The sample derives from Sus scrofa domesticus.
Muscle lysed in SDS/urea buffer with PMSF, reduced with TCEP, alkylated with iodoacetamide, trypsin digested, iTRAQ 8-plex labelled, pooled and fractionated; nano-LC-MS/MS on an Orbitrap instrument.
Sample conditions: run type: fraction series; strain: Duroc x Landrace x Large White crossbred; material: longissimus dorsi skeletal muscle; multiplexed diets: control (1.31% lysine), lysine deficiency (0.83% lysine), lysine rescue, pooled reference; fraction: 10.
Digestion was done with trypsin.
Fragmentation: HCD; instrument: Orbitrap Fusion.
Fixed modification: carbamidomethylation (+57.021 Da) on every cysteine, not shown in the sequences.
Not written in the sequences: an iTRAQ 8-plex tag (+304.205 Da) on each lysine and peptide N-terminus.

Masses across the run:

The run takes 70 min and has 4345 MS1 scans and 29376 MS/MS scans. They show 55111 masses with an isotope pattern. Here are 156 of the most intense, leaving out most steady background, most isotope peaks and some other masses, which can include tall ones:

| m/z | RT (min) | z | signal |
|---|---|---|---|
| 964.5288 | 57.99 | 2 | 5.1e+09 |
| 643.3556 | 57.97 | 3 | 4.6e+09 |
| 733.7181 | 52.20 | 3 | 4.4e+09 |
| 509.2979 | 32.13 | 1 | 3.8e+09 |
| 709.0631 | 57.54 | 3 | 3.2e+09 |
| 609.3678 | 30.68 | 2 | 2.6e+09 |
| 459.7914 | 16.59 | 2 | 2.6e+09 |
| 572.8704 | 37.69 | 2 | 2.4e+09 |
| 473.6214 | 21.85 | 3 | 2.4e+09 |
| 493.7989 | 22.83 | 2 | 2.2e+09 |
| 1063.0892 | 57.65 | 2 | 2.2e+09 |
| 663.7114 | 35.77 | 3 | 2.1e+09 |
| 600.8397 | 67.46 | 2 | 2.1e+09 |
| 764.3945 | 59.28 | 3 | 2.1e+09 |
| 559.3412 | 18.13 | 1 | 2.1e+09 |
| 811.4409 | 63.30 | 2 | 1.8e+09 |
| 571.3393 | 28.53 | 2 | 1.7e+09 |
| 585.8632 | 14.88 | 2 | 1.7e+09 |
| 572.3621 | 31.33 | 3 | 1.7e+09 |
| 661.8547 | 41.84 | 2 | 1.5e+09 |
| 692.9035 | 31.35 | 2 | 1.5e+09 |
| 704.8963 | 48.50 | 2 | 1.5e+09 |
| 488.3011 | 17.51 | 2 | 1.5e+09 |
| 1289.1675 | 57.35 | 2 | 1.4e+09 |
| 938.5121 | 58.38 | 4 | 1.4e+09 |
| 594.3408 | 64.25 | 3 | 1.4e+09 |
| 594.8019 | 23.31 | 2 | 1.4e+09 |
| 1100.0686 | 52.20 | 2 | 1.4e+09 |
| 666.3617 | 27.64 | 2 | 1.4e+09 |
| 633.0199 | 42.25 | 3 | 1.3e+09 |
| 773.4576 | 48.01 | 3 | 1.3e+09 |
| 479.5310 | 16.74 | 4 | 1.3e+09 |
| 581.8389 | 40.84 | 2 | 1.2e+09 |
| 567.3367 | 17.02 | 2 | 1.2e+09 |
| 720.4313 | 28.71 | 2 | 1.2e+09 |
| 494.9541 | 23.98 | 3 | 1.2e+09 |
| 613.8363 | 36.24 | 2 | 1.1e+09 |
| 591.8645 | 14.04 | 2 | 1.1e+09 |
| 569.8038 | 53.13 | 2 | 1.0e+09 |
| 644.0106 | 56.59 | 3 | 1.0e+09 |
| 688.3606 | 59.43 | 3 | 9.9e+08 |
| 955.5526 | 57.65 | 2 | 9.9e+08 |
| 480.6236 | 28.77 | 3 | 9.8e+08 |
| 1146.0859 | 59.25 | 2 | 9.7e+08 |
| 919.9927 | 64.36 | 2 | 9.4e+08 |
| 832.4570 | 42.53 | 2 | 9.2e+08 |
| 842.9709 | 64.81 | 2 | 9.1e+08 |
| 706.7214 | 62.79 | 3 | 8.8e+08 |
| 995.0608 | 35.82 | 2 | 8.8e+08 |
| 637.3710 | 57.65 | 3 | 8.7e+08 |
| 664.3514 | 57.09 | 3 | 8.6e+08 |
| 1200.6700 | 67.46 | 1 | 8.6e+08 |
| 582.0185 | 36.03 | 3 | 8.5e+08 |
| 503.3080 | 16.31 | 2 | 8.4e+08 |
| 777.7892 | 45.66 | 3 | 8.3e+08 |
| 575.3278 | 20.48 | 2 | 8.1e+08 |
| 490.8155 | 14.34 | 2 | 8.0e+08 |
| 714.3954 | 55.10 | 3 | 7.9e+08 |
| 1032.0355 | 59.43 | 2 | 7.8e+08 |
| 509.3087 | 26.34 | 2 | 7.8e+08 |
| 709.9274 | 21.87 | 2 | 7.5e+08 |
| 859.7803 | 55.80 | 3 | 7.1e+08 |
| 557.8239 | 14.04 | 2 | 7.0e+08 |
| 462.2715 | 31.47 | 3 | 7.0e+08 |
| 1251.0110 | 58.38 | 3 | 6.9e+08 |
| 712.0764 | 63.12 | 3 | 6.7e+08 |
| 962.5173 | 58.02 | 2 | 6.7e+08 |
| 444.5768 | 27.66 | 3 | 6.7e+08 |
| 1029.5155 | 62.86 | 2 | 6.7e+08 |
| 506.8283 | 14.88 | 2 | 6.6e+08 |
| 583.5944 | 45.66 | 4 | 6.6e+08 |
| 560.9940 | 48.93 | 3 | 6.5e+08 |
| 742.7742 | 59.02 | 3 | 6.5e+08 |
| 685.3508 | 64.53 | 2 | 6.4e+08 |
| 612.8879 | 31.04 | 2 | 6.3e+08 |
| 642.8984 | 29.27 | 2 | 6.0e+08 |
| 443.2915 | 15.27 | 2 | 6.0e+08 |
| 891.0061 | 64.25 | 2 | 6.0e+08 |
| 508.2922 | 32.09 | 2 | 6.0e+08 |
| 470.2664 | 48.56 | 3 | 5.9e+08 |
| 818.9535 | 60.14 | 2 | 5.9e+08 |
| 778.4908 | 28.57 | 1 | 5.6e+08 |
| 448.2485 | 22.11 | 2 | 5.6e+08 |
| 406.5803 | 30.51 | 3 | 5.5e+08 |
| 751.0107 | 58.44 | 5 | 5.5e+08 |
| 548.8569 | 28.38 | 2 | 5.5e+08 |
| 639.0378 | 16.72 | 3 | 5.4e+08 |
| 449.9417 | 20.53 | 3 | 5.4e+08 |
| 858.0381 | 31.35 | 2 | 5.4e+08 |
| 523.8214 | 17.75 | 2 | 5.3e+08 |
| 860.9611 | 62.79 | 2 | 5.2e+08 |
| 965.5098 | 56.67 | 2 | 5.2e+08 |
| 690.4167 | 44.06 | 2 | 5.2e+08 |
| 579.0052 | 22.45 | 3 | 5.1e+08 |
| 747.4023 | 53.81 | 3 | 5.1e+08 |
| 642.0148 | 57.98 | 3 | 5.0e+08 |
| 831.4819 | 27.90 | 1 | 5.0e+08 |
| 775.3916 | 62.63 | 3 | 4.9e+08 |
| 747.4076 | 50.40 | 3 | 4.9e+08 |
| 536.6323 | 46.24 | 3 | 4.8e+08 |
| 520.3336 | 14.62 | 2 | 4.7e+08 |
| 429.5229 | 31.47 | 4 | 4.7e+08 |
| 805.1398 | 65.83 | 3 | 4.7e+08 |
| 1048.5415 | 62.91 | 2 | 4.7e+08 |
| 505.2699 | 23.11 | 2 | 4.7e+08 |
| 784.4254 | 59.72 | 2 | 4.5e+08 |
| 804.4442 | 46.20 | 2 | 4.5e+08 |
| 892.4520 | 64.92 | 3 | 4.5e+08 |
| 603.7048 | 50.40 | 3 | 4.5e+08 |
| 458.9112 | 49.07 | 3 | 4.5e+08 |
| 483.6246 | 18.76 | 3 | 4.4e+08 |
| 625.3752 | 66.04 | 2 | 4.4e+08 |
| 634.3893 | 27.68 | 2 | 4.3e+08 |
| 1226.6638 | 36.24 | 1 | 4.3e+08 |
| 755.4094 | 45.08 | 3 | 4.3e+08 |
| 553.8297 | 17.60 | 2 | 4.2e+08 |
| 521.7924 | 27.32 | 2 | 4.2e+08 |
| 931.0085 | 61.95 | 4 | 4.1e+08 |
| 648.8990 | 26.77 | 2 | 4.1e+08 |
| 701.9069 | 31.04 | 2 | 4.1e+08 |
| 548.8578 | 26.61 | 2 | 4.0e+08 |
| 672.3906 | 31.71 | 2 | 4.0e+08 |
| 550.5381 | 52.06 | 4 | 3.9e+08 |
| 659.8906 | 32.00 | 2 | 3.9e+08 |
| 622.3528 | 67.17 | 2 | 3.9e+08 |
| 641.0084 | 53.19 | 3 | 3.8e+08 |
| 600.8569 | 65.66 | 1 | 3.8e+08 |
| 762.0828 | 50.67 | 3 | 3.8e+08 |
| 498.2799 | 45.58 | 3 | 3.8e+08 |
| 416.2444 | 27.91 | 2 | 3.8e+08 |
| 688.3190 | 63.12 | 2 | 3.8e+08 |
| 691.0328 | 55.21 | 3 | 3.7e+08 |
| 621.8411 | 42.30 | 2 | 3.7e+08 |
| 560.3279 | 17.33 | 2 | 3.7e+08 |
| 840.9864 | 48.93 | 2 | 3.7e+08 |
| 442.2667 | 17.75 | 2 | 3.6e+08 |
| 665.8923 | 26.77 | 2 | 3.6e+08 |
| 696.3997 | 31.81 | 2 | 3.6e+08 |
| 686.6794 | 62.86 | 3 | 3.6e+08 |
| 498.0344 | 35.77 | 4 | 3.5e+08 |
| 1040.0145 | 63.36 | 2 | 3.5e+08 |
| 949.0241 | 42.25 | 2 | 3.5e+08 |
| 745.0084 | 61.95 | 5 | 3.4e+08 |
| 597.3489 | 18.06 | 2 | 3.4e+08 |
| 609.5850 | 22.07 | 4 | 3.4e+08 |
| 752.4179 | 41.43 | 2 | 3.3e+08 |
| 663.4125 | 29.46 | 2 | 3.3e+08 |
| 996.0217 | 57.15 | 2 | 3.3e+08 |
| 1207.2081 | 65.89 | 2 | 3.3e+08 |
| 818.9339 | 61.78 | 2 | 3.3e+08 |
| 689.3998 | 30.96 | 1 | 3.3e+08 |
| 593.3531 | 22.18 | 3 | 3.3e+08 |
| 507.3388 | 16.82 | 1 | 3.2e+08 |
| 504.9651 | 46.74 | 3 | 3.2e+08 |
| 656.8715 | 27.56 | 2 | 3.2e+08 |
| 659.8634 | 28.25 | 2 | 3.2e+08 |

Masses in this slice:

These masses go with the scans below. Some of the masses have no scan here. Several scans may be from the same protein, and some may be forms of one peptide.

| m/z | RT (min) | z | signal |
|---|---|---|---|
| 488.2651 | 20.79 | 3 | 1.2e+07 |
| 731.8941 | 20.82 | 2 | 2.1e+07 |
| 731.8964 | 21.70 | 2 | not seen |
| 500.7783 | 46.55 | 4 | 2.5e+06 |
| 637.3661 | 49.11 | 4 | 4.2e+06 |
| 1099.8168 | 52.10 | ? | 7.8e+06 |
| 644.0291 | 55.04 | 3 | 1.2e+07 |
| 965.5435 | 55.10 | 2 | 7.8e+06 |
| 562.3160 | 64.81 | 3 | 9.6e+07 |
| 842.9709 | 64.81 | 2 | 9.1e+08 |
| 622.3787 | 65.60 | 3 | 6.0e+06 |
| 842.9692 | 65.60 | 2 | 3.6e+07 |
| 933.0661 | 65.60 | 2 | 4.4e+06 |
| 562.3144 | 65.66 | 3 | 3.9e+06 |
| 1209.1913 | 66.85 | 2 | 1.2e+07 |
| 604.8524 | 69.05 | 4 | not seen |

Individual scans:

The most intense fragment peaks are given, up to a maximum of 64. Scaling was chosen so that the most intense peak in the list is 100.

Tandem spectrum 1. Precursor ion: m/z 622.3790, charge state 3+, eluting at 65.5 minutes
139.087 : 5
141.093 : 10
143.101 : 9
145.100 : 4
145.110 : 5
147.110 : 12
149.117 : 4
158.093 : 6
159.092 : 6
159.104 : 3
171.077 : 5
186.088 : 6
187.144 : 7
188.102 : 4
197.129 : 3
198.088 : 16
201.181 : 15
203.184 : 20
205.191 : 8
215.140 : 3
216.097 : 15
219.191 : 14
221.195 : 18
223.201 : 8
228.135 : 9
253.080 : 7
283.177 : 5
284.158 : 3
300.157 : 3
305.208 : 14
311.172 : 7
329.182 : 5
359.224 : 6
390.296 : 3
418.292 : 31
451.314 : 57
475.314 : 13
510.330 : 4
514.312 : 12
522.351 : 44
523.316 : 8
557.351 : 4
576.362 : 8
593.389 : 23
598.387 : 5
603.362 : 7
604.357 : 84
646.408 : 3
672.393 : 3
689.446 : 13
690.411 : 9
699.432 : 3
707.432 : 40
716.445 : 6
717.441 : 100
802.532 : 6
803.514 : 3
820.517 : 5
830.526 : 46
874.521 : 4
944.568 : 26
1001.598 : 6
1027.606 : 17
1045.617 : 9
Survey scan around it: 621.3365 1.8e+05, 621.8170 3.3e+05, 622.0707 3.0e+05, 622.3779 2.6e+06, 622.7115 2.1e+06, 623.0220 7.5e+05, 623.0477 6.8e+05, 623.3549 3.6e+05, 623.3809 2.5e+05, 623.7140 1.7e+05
Labelled peaks: y1+ = 451.314 | y2+ = 522.351 | y3+ = 593.389 | y4+ = 707.432 | y5+ = 820.517 | b1+ = 418.292 | b2+ = 475.314 | b3+ = 604.357 | b4+ = 717.441 | b5+ = 830.526 | b6+ = 944.568 | b7+ = 1045.617 | y4-NH3+ = 690.411 | b4-H2O+ = 699.432 | b7-H2O+ = 1027.606 | a1+ = 390.296 | a3+ = 576.362 | a4+ = 689.446 | a5+ = 802.532 | internal NA-CO = 158.093 | internal NA = 186.088 | internal TL-CO = 187.144 | internal NT-CO = 188.102 | internal TL-H2O = 197.129 | internal NT-H2O = 198.088 | internal TL = 215.140 | internal NT = 216.097 | internal IN = 228.135 | internal INT-H2O = 311.172 | internal INT = 329.182
Sequences that fit:
* LGELINTLNAAK [confident, 99%]
From: Triosephosphate isomerase (TPI1, Q29371)

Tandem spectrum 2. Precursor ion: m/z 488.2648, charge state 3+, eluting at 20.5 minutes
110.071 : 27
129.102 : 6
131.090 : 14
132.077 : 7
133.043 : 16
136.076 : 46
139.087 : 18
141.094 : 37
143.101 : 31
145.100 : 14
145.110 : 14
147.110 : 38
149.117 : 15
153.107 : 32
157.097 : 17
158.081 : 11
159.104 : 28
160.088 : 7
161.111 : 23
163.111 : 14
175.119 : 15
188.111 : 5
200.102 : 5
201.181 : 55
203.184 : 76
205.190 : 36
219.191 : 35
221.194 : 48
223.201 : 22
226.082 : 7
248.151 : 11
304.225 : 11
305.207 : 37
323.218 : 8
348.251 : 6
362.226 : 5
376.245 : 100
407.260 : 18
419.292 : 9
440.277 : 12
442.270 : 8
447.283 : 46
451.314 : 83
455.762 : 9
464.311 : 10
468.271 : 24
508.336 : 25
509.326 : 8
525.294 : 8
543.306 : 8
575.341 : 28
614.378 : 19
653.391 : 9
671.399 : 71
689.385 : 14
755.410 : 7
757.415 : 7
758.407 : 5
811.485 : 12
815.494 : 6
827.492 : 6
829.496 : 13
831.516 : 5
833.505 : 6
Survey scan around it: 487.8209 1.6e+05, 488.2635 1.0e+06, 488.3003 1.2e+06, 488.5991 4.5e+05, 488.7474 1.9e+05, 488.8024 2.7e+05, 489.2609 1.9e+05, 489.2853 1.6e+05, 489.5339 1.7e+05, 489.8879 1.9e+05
Labelled peaks: y1+ = 451.314 | y2+ = 614.378 | b1+ = 376.245 | b2+ = 447.283 | b3+ = 575.341 | b4+ = 689.385 | a1+ = 348.251 | a2+ = 419.292 | imm. C(cam) = 133.043 | imm. Y = 136.076
Sequences that fit:
* AAQNCYK [confident, 99%]
From: Triosephosphate isomerase (TPI1, Q29371)

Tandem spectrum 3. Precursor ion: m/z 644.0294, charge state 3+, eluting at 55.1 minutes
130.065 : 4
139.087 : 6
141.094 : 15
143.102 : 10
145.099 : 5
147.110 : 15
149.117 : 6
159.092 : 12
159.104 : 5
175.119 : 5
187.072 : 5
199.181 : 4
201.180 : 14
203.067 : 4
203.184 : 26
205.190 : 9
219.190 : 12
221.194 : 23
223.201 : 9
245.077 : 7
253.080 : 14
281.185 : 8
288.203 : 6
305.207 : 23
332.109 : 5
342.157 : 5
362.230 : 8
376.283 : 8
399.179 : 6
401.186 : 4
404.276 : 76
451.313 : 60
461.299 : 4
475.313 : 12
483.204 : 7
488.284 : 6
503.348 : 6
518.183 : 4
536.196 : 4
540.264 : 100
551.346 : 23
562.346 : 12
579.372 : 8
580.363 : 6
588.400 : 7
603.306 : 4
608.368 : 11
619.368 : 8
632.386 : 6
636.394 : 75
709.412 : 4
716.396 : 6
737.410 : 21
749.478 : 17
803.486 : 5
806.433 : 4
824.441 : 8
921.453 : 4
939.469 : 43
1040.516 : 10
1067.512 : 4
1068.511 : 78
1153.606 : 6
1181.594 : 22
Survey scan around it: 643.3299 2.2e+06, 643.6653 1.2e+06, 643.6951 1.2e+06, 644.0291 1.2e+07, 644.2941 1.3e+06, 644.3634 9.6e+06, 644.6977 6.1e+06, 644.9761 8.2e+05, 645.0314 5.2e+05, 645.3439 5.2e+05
Labelled peaks: y1+ = 451.313 | y2+ = 579.372 | y3+ = 636.394 | y4+ = 749.478 | b1+ = 404.276 | b2+ = 551.346 | b3+ = 608.368 | b4+ = 737.410 | b5+ = 824.441 | b6+ = 939.469 | b7+ = 1068.511 | b8+ = 1181.594 | y2-NH3+ = 562.346 | y3-NH3+ = 619.368 | b5-H2O+ = 806.433 | b6-H2O+ = 921.453 | a1+ = 376.283 | a4+ = 709.412 | a7+ = 1040.516 | internal GE = 187.072 | internal SD = 203.067 | internal DE = 245.077 | internal ESD = 332.109
Sequences that fit:
* VFGESDELIGQK [confident, 99%]
From: Triosephosphate isomerase (TPI1, Q29371)

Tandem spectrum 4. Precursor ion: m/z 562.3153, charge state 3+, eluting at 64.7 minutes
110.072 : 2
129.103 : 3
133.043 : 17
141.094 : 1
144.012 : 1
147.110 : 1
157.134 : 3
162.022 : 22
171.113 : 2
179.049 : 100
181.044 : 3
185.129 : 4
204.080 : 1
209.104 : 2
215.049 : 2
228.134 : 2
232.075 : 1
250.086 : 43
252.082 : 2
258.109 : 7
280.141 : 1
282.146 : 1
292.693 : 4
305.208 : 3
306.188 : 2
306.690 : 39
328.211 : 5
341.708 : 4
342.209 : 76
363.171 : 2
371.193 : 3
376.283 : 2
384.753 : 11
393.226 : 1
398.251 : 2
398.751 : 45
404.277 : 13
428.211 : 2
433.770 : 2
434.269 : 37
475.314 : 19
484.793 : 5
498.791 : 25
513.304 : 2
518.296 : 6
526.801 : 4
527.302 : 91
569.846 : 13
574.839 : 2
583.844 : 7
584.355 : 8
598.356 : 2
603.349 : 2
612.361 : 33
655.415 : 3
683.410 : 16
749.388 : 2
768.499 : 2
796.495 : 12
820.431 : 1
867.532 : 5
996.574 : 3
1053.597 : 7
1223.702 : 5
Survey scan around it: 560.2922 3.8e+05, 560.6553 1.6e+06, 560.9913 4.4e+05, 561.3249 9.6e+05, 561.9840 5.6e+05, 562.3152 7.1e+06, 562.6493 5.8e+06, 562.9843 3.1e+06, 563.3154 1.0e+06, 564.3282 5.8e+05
Labelled peaks: y1+ = 179.049 | y2+ = 250.086 | y3+ = 363.171 | b1+ = 404.277 | b2+ = 475.314 | b3++ = 306.690 | b4+ = 683.410 | b4++ = 342.209 | b5+ = 796.495 | b5++ = 398.751 | b6+ = 867.532 | b6++ = 434.269 | b7+ = 996.574 | b7++ = 498.791 | b8+ = 1053.597 | b8++ = 527.302 | b9++ = 583.844 | b10+ = 1223.702 | b10++ = 612.361 | y2-H2O+ = 232.075 | b8-H2O++ = 518.296 | b9-H2O++ = 574.839 | b10-H2O++ = 603.349 | a1+ = 376.283 | a4+ = 655.415 | a5+ = 768.499 | internal AL-CO = 157.134 | internal GL = 171.113 | internal AL = 185.129 | internal AH = 209.104 | internal GLG = 228.134 | internal AEG = 258.109 | internal AHA = 280.141 | internal LAEG = 371.193 | internal AHAL = 393.226 | imm. H = 110.072 | imm. C(cam) = 133.043
Sequences that fit:
* VAHALAEGLGVIAC [confident, 99%]
From: Triosephosphate isomerase (TPI1, Q29371)

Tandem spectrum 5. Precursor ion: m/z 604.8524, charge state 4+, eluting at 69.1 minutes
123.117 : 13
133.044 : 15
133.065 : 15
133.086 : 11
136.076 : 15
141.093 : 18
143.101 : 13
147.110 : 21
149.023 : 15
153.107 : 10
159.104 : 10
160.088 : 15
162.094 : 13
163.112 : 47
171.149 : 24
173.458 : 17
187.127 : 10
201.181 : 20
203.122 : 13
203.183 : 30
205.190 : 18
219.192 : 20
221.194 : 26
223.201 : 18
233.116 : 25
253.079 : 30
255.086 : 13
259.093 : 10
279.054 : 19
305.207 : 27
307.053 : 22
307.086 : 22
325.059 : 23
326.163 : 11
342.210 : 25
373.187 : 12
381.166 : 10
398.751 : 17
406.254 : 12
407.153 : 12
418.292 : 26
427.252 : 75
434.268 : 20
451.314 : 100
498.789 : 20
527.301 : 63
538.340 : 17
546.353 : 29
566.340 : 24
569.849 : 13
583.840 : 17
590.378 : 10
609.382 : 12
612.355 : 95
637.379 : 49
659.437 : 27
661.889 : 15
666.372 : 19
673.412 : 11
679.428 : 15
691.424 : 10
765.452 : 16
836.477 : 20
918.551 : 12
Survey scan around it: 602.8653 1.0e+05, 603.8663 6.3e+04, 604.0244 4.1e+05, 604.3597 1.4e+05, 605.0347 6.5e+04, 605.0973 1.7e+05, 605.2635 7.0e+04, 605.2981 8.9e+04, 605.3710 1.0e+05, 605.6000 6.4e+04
Relative to scan 4, the neutral mass is about 731.46 Da heavier. The peaks in common include that scan's b4++, b5++, b6++, b7++, b8++, b9++ and b10++.
Labelled peaks: y1+ = 451.314 | y3+ = 637.379 | b4++ = 342.210 | b5++ = 398.751 | b6++ = 434.268 | b7++ = 498.789 | b8++ = 527.301 | b9++ = 583.840 | b10++ = 612.355 | b11++ = 661.889 | imm. C(cam) = 133.044
Sequences that fit:
* VAHALAEGLGVIACIGEK [confident, 99%]
From: Triosephosphate isomerase (TPI1, Q29371)

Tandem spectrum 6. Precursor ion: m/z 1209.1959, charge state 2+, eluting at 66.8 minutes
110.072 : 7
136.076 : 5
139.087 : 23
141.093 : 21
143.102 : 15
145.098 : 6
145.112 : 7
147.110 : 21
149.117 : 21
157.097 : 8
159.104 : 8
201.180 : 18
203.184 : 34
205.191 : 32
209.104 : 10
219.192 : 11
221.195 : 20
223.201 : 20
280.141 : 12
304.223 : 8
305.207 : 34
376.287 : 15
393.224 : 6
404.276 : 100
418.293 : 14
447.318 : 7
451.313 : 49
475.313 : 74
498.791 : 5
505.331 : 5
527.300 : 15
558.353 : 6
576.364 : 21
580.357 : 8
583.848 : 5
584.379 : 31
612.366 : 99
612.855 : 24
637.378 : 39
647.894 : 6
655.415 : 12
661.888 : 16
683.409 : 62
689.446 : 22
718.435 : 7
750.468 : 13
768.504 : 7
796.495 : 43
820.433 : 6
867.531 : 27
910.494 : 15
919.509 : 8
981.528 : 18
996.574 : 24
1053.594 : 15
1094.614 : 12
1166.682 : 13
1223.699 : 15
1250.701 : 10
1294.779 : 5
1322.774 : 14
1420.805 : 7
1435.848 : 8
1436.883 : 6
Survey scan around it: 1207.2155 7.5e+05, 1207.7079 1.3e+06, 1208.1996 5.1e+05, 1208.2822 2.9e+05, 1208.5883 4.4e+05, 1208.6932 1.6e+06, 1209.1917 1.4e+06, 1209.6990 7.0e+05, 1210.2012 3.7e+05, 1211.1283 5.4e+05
Labelled peaks: y1+ = 451.313 | y2+ = 580.357 | y3+ = 637.378 | y4+ = 750.468 | y5+ = 910.494 | y6+ = 981.528 | y7+ = 1094.614 | y9+ = 1250.701 | y11+ = 1420.805 | b1+ = 404.276 | b2+ = 475.313 | b3+ = 612.366 | b4+ = 683.409 | b5+ = 796.495 | b6+ = 867.531 | b7+ = 996.574 | b8+ = 1053.594 | b9+ = 1166.682 | b9++ = 583.848 | b10+ = 1223.699 | b11+ = 1322.774 | b11++ = 661.888 | b12+ = 1435.848 | b12++ = 718.435 | a1+ = 376.287 | a2+ = 447.318 | a3+ = 584.379 | a4+ = 655.415 | a5+ = 768.504 | a11+ = 1294.779 | internal GV = 157.097 | internal AH = 209.104 | internal AHA = 280.141 | internal AHAL = 393.224 | imm. H = 110.072
Sequences that fit:
* VAHALAEGLGVIACIGEK isolated at M+1 [confident, 99%]
From: Triosephosphate isomerase (TPI1, Q29371)

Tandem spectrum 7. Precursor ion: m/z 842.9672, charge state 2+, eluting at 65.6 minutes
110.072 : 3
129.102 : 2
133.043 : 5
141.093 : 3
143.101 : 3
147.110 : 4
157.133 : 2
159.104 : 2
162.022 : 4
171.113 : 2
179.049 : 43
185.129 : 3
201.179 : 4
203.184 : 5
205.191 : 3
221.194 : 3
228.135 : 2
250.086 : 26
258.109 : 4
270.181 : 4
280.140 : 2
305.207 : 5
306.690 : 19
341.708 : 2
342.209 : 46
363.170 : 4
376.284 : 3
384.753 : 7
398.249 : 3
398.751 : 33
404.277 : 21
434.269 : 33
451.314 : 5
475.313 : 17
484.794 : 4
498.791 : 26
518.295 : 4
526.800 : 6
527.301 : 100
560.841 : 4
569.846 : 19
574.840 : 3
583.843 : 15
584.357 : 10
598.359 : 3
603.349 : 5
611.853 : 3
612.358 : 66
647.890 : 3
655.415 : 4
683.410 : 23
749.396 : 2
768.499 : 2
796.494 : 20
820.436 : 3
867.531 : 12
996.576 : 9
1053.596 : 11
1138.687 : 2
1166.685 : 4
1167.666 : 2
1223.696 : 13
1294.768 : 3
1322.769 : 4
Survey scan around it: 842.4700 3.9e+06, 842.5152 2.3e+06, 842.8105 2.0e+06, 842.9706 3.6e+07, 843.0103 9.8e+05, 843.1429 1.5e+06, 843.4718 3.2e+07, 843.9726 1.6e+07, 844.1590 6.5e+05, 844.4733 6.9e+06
The same neutral mass as scan 4, in a different charge state. Recurring here: scan 4's b8+, b8++, b9++, b10+, b10++, y1+, y2+ and y3+.
Labelled peaks: y1+ = 179.049 | y2+ = 250.086 | y3+ = 363.170 | b1+ = 404.277 | b2+ = 475.313 | b4+ = 683.410 | b5+ = 796.494 | b6+ = 867.531 | b7+ = 996.576 | b7++ = 498.791 | b8+ = 1053.596 | b8++ = 527.301 | b9+ = 1166.685 | b9++ = 583.843 | b10+ = 1223.696 | b10++ = 612.358 | b11+ = 1322.769 | b8-H2O++ = 518.295 | b9-H2O++ = 574.840 | b10-H2O++ = 603.349 | a1+ = 376.284 | a4+ = 655.415 | a5+ = 768.499 | a9+ = 1138.687 | a11+ = 1294.768 | internal AL-CO = 157.133 | internal GL = 171.113 | internal AL = 185.129 | internal GLG = 228.135 | internal AEG = 258.109 | internal LGV = 270.181 | internal AHA = 280.140 | imm. H = 110.072 | imm. C(cam) = 133.043
Sequences that fit:
* VAHALAEGLGVIAC [confident, 99%]
From: Triosephosphate isomerase (TPI1, Q29371)

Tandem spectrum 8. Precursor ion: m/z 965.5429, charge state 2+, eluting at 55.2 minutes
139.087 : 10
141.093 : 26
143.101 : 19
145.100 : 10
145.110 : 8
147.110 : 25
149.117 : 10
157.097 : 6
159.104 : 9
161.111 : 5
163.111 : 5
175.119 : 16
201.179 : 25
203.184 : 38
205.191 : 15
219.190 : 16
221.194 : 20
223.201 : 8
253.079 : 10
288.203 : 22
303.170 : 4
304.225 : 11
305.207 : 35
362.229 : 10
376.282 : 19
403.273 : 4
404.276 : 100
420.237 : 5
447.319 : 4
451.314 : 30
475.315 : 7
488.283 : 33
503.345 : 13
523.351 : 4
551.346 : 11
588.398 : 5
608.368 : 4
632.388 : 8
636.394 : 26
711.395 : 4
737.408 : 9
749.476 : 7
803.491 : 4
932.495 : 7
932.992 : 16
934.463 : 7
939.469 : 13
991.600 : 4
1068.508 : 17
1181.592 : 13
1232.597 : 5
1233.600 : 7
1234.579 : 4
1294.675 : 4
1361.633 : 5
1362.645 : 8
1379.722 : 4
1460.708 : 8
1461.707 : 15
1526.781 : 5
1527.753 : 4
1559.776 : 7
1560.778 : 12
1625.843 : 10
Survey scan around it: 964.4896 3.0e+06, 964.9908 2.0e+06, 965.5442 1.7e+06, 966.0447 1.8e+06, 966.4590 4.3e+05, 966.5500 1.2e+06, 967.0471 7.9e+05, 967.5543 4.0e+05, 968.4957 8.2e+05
Same neutral mass as scan 3, at another charge and at about the same time. The peaks in common include that scan's b3+, b4+, b6+, b7+, b8+, y1+, y3+ and y4+.
Labelled peaks: y1+ = 451.314 | y3+ = 636.394 | y4+ = 749.476 | y6+ = 991.600 | y10+ = 1379.722 | y11+ = 1526.781 | b1+ = 404.276 | b2+ = 551.346 | b3+ = 608.368 | b4+ = 737.408 | b6+ = 939.469 | b7+ = 1068.508 | b8+ = 1181.592 | b9+ = 1294.675 | a1+ = 376.282 | a2+ = 523.351
Sequences that fit:
* VFGESDELIGQK [confident, 99%]
From: Triosephosphate isomerase (TPI1, Q29371)

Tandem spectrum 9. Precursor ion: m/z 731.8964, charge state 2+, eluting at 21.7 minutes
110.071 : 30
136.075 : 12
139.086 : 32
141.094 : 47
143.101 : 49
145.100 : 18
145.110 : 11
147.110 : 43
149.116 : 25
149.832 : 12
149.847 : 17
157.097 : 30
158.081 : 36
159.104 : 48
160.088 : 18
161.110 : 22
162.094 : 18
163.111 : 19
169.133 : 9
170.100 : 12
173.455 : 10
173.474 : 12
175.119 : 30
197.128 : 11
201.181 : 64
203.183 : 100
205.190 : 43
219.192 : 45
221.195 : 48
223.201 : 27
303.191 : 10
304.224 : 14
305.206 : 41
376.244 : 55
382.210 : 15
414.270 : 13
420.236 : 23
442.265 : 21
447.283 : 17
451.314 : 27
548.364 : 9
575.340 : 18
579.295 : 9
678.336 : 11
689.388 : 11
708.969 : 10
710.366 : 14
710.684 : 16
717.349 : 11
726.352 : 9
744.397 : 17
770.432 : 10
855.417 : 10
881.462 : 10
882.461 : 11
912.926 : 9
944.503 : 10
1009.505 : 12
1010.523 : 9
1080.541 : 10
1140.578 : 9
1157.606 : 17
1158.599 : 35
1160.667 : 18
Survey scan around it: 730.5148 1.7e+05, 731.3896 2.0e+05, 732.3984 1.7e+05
Labelled peaks: y1+ = 451.314 | b1+ = 376.244 | b2+ = 447.283 | b3+ = 575.340 | b4+ = 689.388 | imm. Y = 136.075
Sequences that fit:
* AAQNCYK [tentative, 45%]
* anything else [tentative, 55%]
From: Triosephosphate isomerase (TPI1, Q29371), if the peptide is right

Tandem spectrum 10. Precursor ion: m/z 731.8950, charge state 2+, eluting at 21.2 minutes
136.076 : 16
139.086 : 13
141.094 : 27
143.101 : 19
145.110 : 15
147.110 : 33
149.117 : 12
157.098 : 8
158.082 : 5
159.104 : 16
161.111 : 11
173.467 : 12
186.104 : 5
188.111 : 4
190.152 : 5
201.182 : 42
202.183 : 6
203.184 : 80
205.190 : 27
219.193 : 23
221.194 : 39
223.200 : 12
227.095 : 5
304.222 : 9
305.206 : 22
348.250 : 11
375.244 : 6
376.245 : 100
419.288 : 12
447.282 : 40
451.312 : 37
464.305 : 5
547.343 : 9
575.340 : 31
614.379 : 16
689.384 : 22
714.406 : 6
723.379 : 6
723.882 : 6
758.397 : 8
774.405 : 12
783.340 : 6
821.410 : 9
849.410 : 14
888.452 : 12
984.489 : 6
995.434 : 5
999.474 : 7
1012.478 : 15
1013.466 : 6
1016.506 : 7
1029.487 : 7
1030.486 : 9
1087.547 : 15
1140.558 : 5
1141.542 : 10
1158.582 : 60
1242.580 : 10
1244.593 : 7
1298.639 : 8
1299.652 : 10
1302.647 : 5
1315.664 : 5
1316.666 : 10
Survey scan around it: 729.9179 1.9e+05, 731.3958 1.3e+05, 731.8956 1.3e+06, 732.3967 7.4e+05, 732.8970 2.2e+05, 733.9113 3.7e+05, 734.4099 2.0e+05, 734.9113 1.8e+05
The same neutral mass as scan 2, at another charge. The peaks in common include scan 2's b1+, b2+, b3+, b4+, y1+ and y2+.
Labelled peaks: y1+ = 451.312 | y2+ = 614.379 | y3+ = 774.405 | y4+ = 888.452 | y5+ = 1016.506 | y6+ = 1087.547 | b1+ = 376.245 | b2+ = 447.282 | b3+ = 575.340 | b4+ = 689.384 | b5+ = 849.410 | b6+ = 1012.478 | y5-NH3+ = 999.474 | b6-NH3+ = 995.434 | a1+ = 348.250 | a2+ = 419.288 | a3+ = 547.343 | p-NH3++ = 723.379 | imm. Y = 136.076 | p-NH3++ M+1 = 723.882
Sequences that fit:
* AAQNCYK [confident, 99%]
From: Triosephosphate isomerase (TPI1, Q29371)

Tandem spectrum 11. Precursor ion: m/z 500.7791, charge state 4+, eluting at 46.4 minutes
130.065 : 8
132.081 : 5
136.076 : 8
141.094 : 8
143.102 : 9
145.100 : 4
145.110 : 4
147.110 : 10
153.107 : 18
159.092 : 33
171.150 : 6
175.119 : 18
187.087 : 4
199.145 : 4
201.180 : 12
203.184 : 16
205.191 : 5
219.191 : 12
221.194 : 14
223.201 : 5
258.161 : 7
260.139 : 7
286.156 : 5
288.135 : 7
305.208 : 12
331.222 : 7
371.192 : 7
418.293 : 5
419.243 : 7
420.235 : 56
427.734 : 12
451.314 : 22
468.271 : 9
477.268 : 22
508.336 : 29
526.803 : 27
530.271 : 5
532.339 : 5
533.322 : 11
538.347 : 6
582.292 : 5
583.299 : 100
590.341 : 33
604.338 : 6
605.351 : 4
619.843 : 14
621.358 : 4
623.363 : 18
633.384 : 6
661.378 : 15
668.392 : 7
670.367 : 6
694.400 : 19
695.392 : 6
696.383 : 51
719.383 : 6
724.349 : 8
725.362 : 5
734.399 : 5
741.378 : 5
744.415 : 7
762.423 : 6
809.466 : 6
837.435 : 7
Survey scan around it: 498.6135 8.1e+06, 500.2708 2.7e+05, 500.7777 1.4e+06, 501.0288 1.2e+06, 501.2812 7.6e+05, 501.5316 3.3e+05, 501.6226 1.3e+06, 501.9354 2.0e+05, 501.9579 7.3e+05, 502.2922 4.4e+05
Labelled peaks: y1+ = 175.119 | y2+ = 331.222 | y6+ = 741.378 | y6++ = 371.192 | y7++ = 427.734 | y8++ = 477.268 | y9++ = 526.803 | y10++ = 619.843 | y11++ = 670.367 | y13++ = 734.399 | b1+ = 420.235 | b2+ = 533.322 | b3+ = 590.341 | b4+ = 661.378 | b5+ = 762.423 | y4-NH3+ = 530.271 | y6-NH3+ = 724.349 | y7-NH3+ = 837.435 | b5-H2O+ = 744.415 | a4+ = 633.384 | imm. W = 159.092
Sequences that fit:
* DLGATWVVLGHSERR [confident, 99%]
From: Triosephosphate isomerase (TPI1, Q29371)

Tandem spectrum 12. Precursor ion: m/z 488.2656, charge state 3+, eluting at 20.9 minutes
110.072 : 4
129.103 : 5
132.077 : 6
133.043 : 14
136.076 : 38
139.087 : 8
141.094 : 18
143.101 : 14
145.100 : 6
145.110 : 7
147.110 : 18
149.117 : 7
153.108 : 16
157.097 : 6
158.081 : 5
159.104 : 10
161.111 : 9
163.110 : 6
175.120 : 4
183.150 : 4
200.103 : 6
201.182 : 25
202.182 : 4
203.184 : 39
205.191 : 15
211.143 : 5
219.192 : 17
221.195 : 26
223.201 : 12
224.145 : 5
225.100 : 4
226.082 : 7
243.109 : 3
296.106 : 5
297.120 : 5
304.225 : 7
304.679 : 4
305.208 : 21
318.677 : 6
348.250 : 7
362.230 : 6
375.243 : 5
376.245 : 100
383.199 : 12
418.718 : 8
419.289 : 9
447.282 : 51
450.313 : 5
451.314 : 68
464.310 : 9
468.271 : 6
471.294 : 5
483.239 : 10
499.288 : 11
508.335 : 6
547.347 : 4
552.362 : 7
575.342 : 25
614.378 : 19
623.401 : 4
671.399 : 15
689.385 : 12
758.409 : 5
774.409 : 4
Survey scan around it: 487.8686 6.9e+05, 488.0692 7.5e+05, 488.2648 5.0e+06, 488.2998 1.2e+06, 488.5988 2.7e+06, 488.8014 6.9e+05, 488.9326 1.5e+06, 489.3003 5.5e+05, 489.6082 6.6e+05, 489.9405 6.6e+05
The same neutral mass as scan 10, at another charge and at about the same time. Recurring here: that scan's b1+, b2+, b3+, b4+, y1+, y2+ and y3+.
Labelled peaks: y1+ = 451.314 | y2+ = 614.378 | y3+ = 774.409 | b1+ = 376.245 | b2+ = 447.282 | b3+ = 575.342 | b4+ = 689.385 | a1+ = 348.250 | a2+ = 419.289 | a3+ = 547.347 | internal AQ = 200.103 | internal QN = 243.109 | imm. C(cam) = 133.043 | imm. Y = 136.076
Sequences that fit:
* AAQNCYK [confident, 99%]
From: Triosephosphate isomerase (TPI1, Q29371)

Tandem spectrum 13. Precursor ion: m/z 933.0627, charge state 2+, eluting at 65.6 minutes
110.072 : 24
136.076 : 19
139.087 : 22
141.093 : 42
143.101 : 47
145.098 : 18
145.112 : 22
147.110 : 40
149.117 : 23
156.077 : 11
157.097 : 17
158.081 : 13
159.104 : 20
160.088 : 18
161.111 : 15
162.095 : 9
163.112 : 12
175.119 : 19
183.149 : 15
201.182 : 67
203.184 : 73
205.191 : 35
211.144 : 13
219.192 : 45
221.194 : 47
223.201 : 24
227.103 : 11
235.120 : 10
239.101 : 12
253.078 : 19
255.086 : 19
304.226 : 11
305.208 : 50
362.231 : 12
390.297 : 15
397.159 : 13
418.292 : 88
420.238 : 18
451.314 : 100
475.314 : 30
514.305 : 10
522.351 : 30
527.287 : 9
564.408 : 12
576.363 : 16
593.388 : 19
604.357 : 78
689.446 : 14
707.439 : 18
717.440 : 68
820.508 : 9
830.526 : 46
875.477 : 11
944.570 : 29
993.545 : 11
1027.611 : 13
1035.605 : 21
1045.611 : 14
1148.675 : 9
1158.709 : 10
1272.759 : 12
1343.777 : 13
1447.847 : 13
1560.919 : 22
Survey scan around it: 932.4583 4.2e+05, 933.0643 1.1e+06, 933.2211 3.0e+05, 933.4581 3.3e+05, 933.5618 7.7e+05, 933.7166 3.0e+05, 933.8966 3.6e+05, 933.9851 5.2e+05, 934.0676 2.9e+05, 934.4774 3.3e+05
The same neutral mass as scan 1, at another charge and at about the same time. Recurring here: scan 1's b5+, b6+, b7+, y1+, y2+, y3+, y4+ and y5+.
Labelled peaks: y1+ = 451.314 | y2+ = 522.351 | y3+ = 593.388 | y4+ = 707.439 | y5+ = 820.508 | y7+ = 1035.605 | y8+ = 1148.675 | y11+ = 1447.847 | b1+ = 418.292 | b2+ = 475.314 | b3+ = 604.357 | b4+ = 717.440 | b5+ = 830.526 | b6+ = 944.570 | b7+ = 1045.611 | b8+ = 1158.709 | b9+ = 1272.759 | b10+ = 1343.777 | b7-H2O+ = 1027.611 | a1+ = 390.297 | a3+ = 576.363 | a4+ = 689.446
Sequences that fit:
* LGELINTLNAAK [confident, 99%]
From: Triosephosphate isomerase (TPI1, Q29371)

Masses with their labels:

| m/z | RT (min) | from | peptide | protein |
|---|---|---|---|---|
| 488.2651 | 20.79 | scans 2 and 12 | AAQNCYK | TPI1 |
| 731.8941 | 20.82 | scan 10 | AAQNCYK | TPI1 |
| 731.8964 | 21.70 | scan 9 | AAQNCYK (only a guess) | TPI1, if the peptide is right |
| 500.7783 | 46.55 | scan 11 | DLGATWVVLGHSERR | TPI1 |
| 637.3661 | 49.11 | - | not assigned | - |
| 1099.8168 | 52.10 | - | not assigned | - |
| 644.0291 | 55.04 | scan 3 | VFGESDELIGQK | TPI1 |
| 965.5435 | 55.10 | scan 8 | VFGESDELIGQK | TPI1 |
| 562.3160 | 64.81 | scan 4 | VAHALAEGLGVIAC | TPI1 |
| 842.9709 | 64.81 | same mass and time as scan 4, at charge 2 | VAHALAEGLGVIAC | TPI1 |
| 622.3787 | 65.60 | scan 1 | LGELINTLNAAK | TPI1 |
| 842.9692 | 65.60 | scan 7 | VAHALAEGLGVIAC | TPI1 |
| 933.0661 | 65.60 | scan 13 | LGELINTLNAAK | TPI1 |
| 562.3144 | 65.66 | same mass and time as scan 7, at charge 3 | VAHALAEGLGVIAC | TPI1 |
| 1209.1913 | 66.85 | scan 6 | VAHALAEGLGVIACIGEK isolated at M+1 | TPI1 |
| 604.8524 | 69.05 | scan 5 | VAHALAEGLGVIACIGEK | TPI1 |

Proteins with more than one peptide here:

- Scans 1, 2, 3, 4, 5, 6, 7, 8, 10, 11, 12 and 13: 6 peptides of Triosephosphate isomerase (TPI1, Q29371). These scans cover residues 22-33, 63-69, 86-100 and 102-131 of its 248 residues. Scan 9 may belong here too.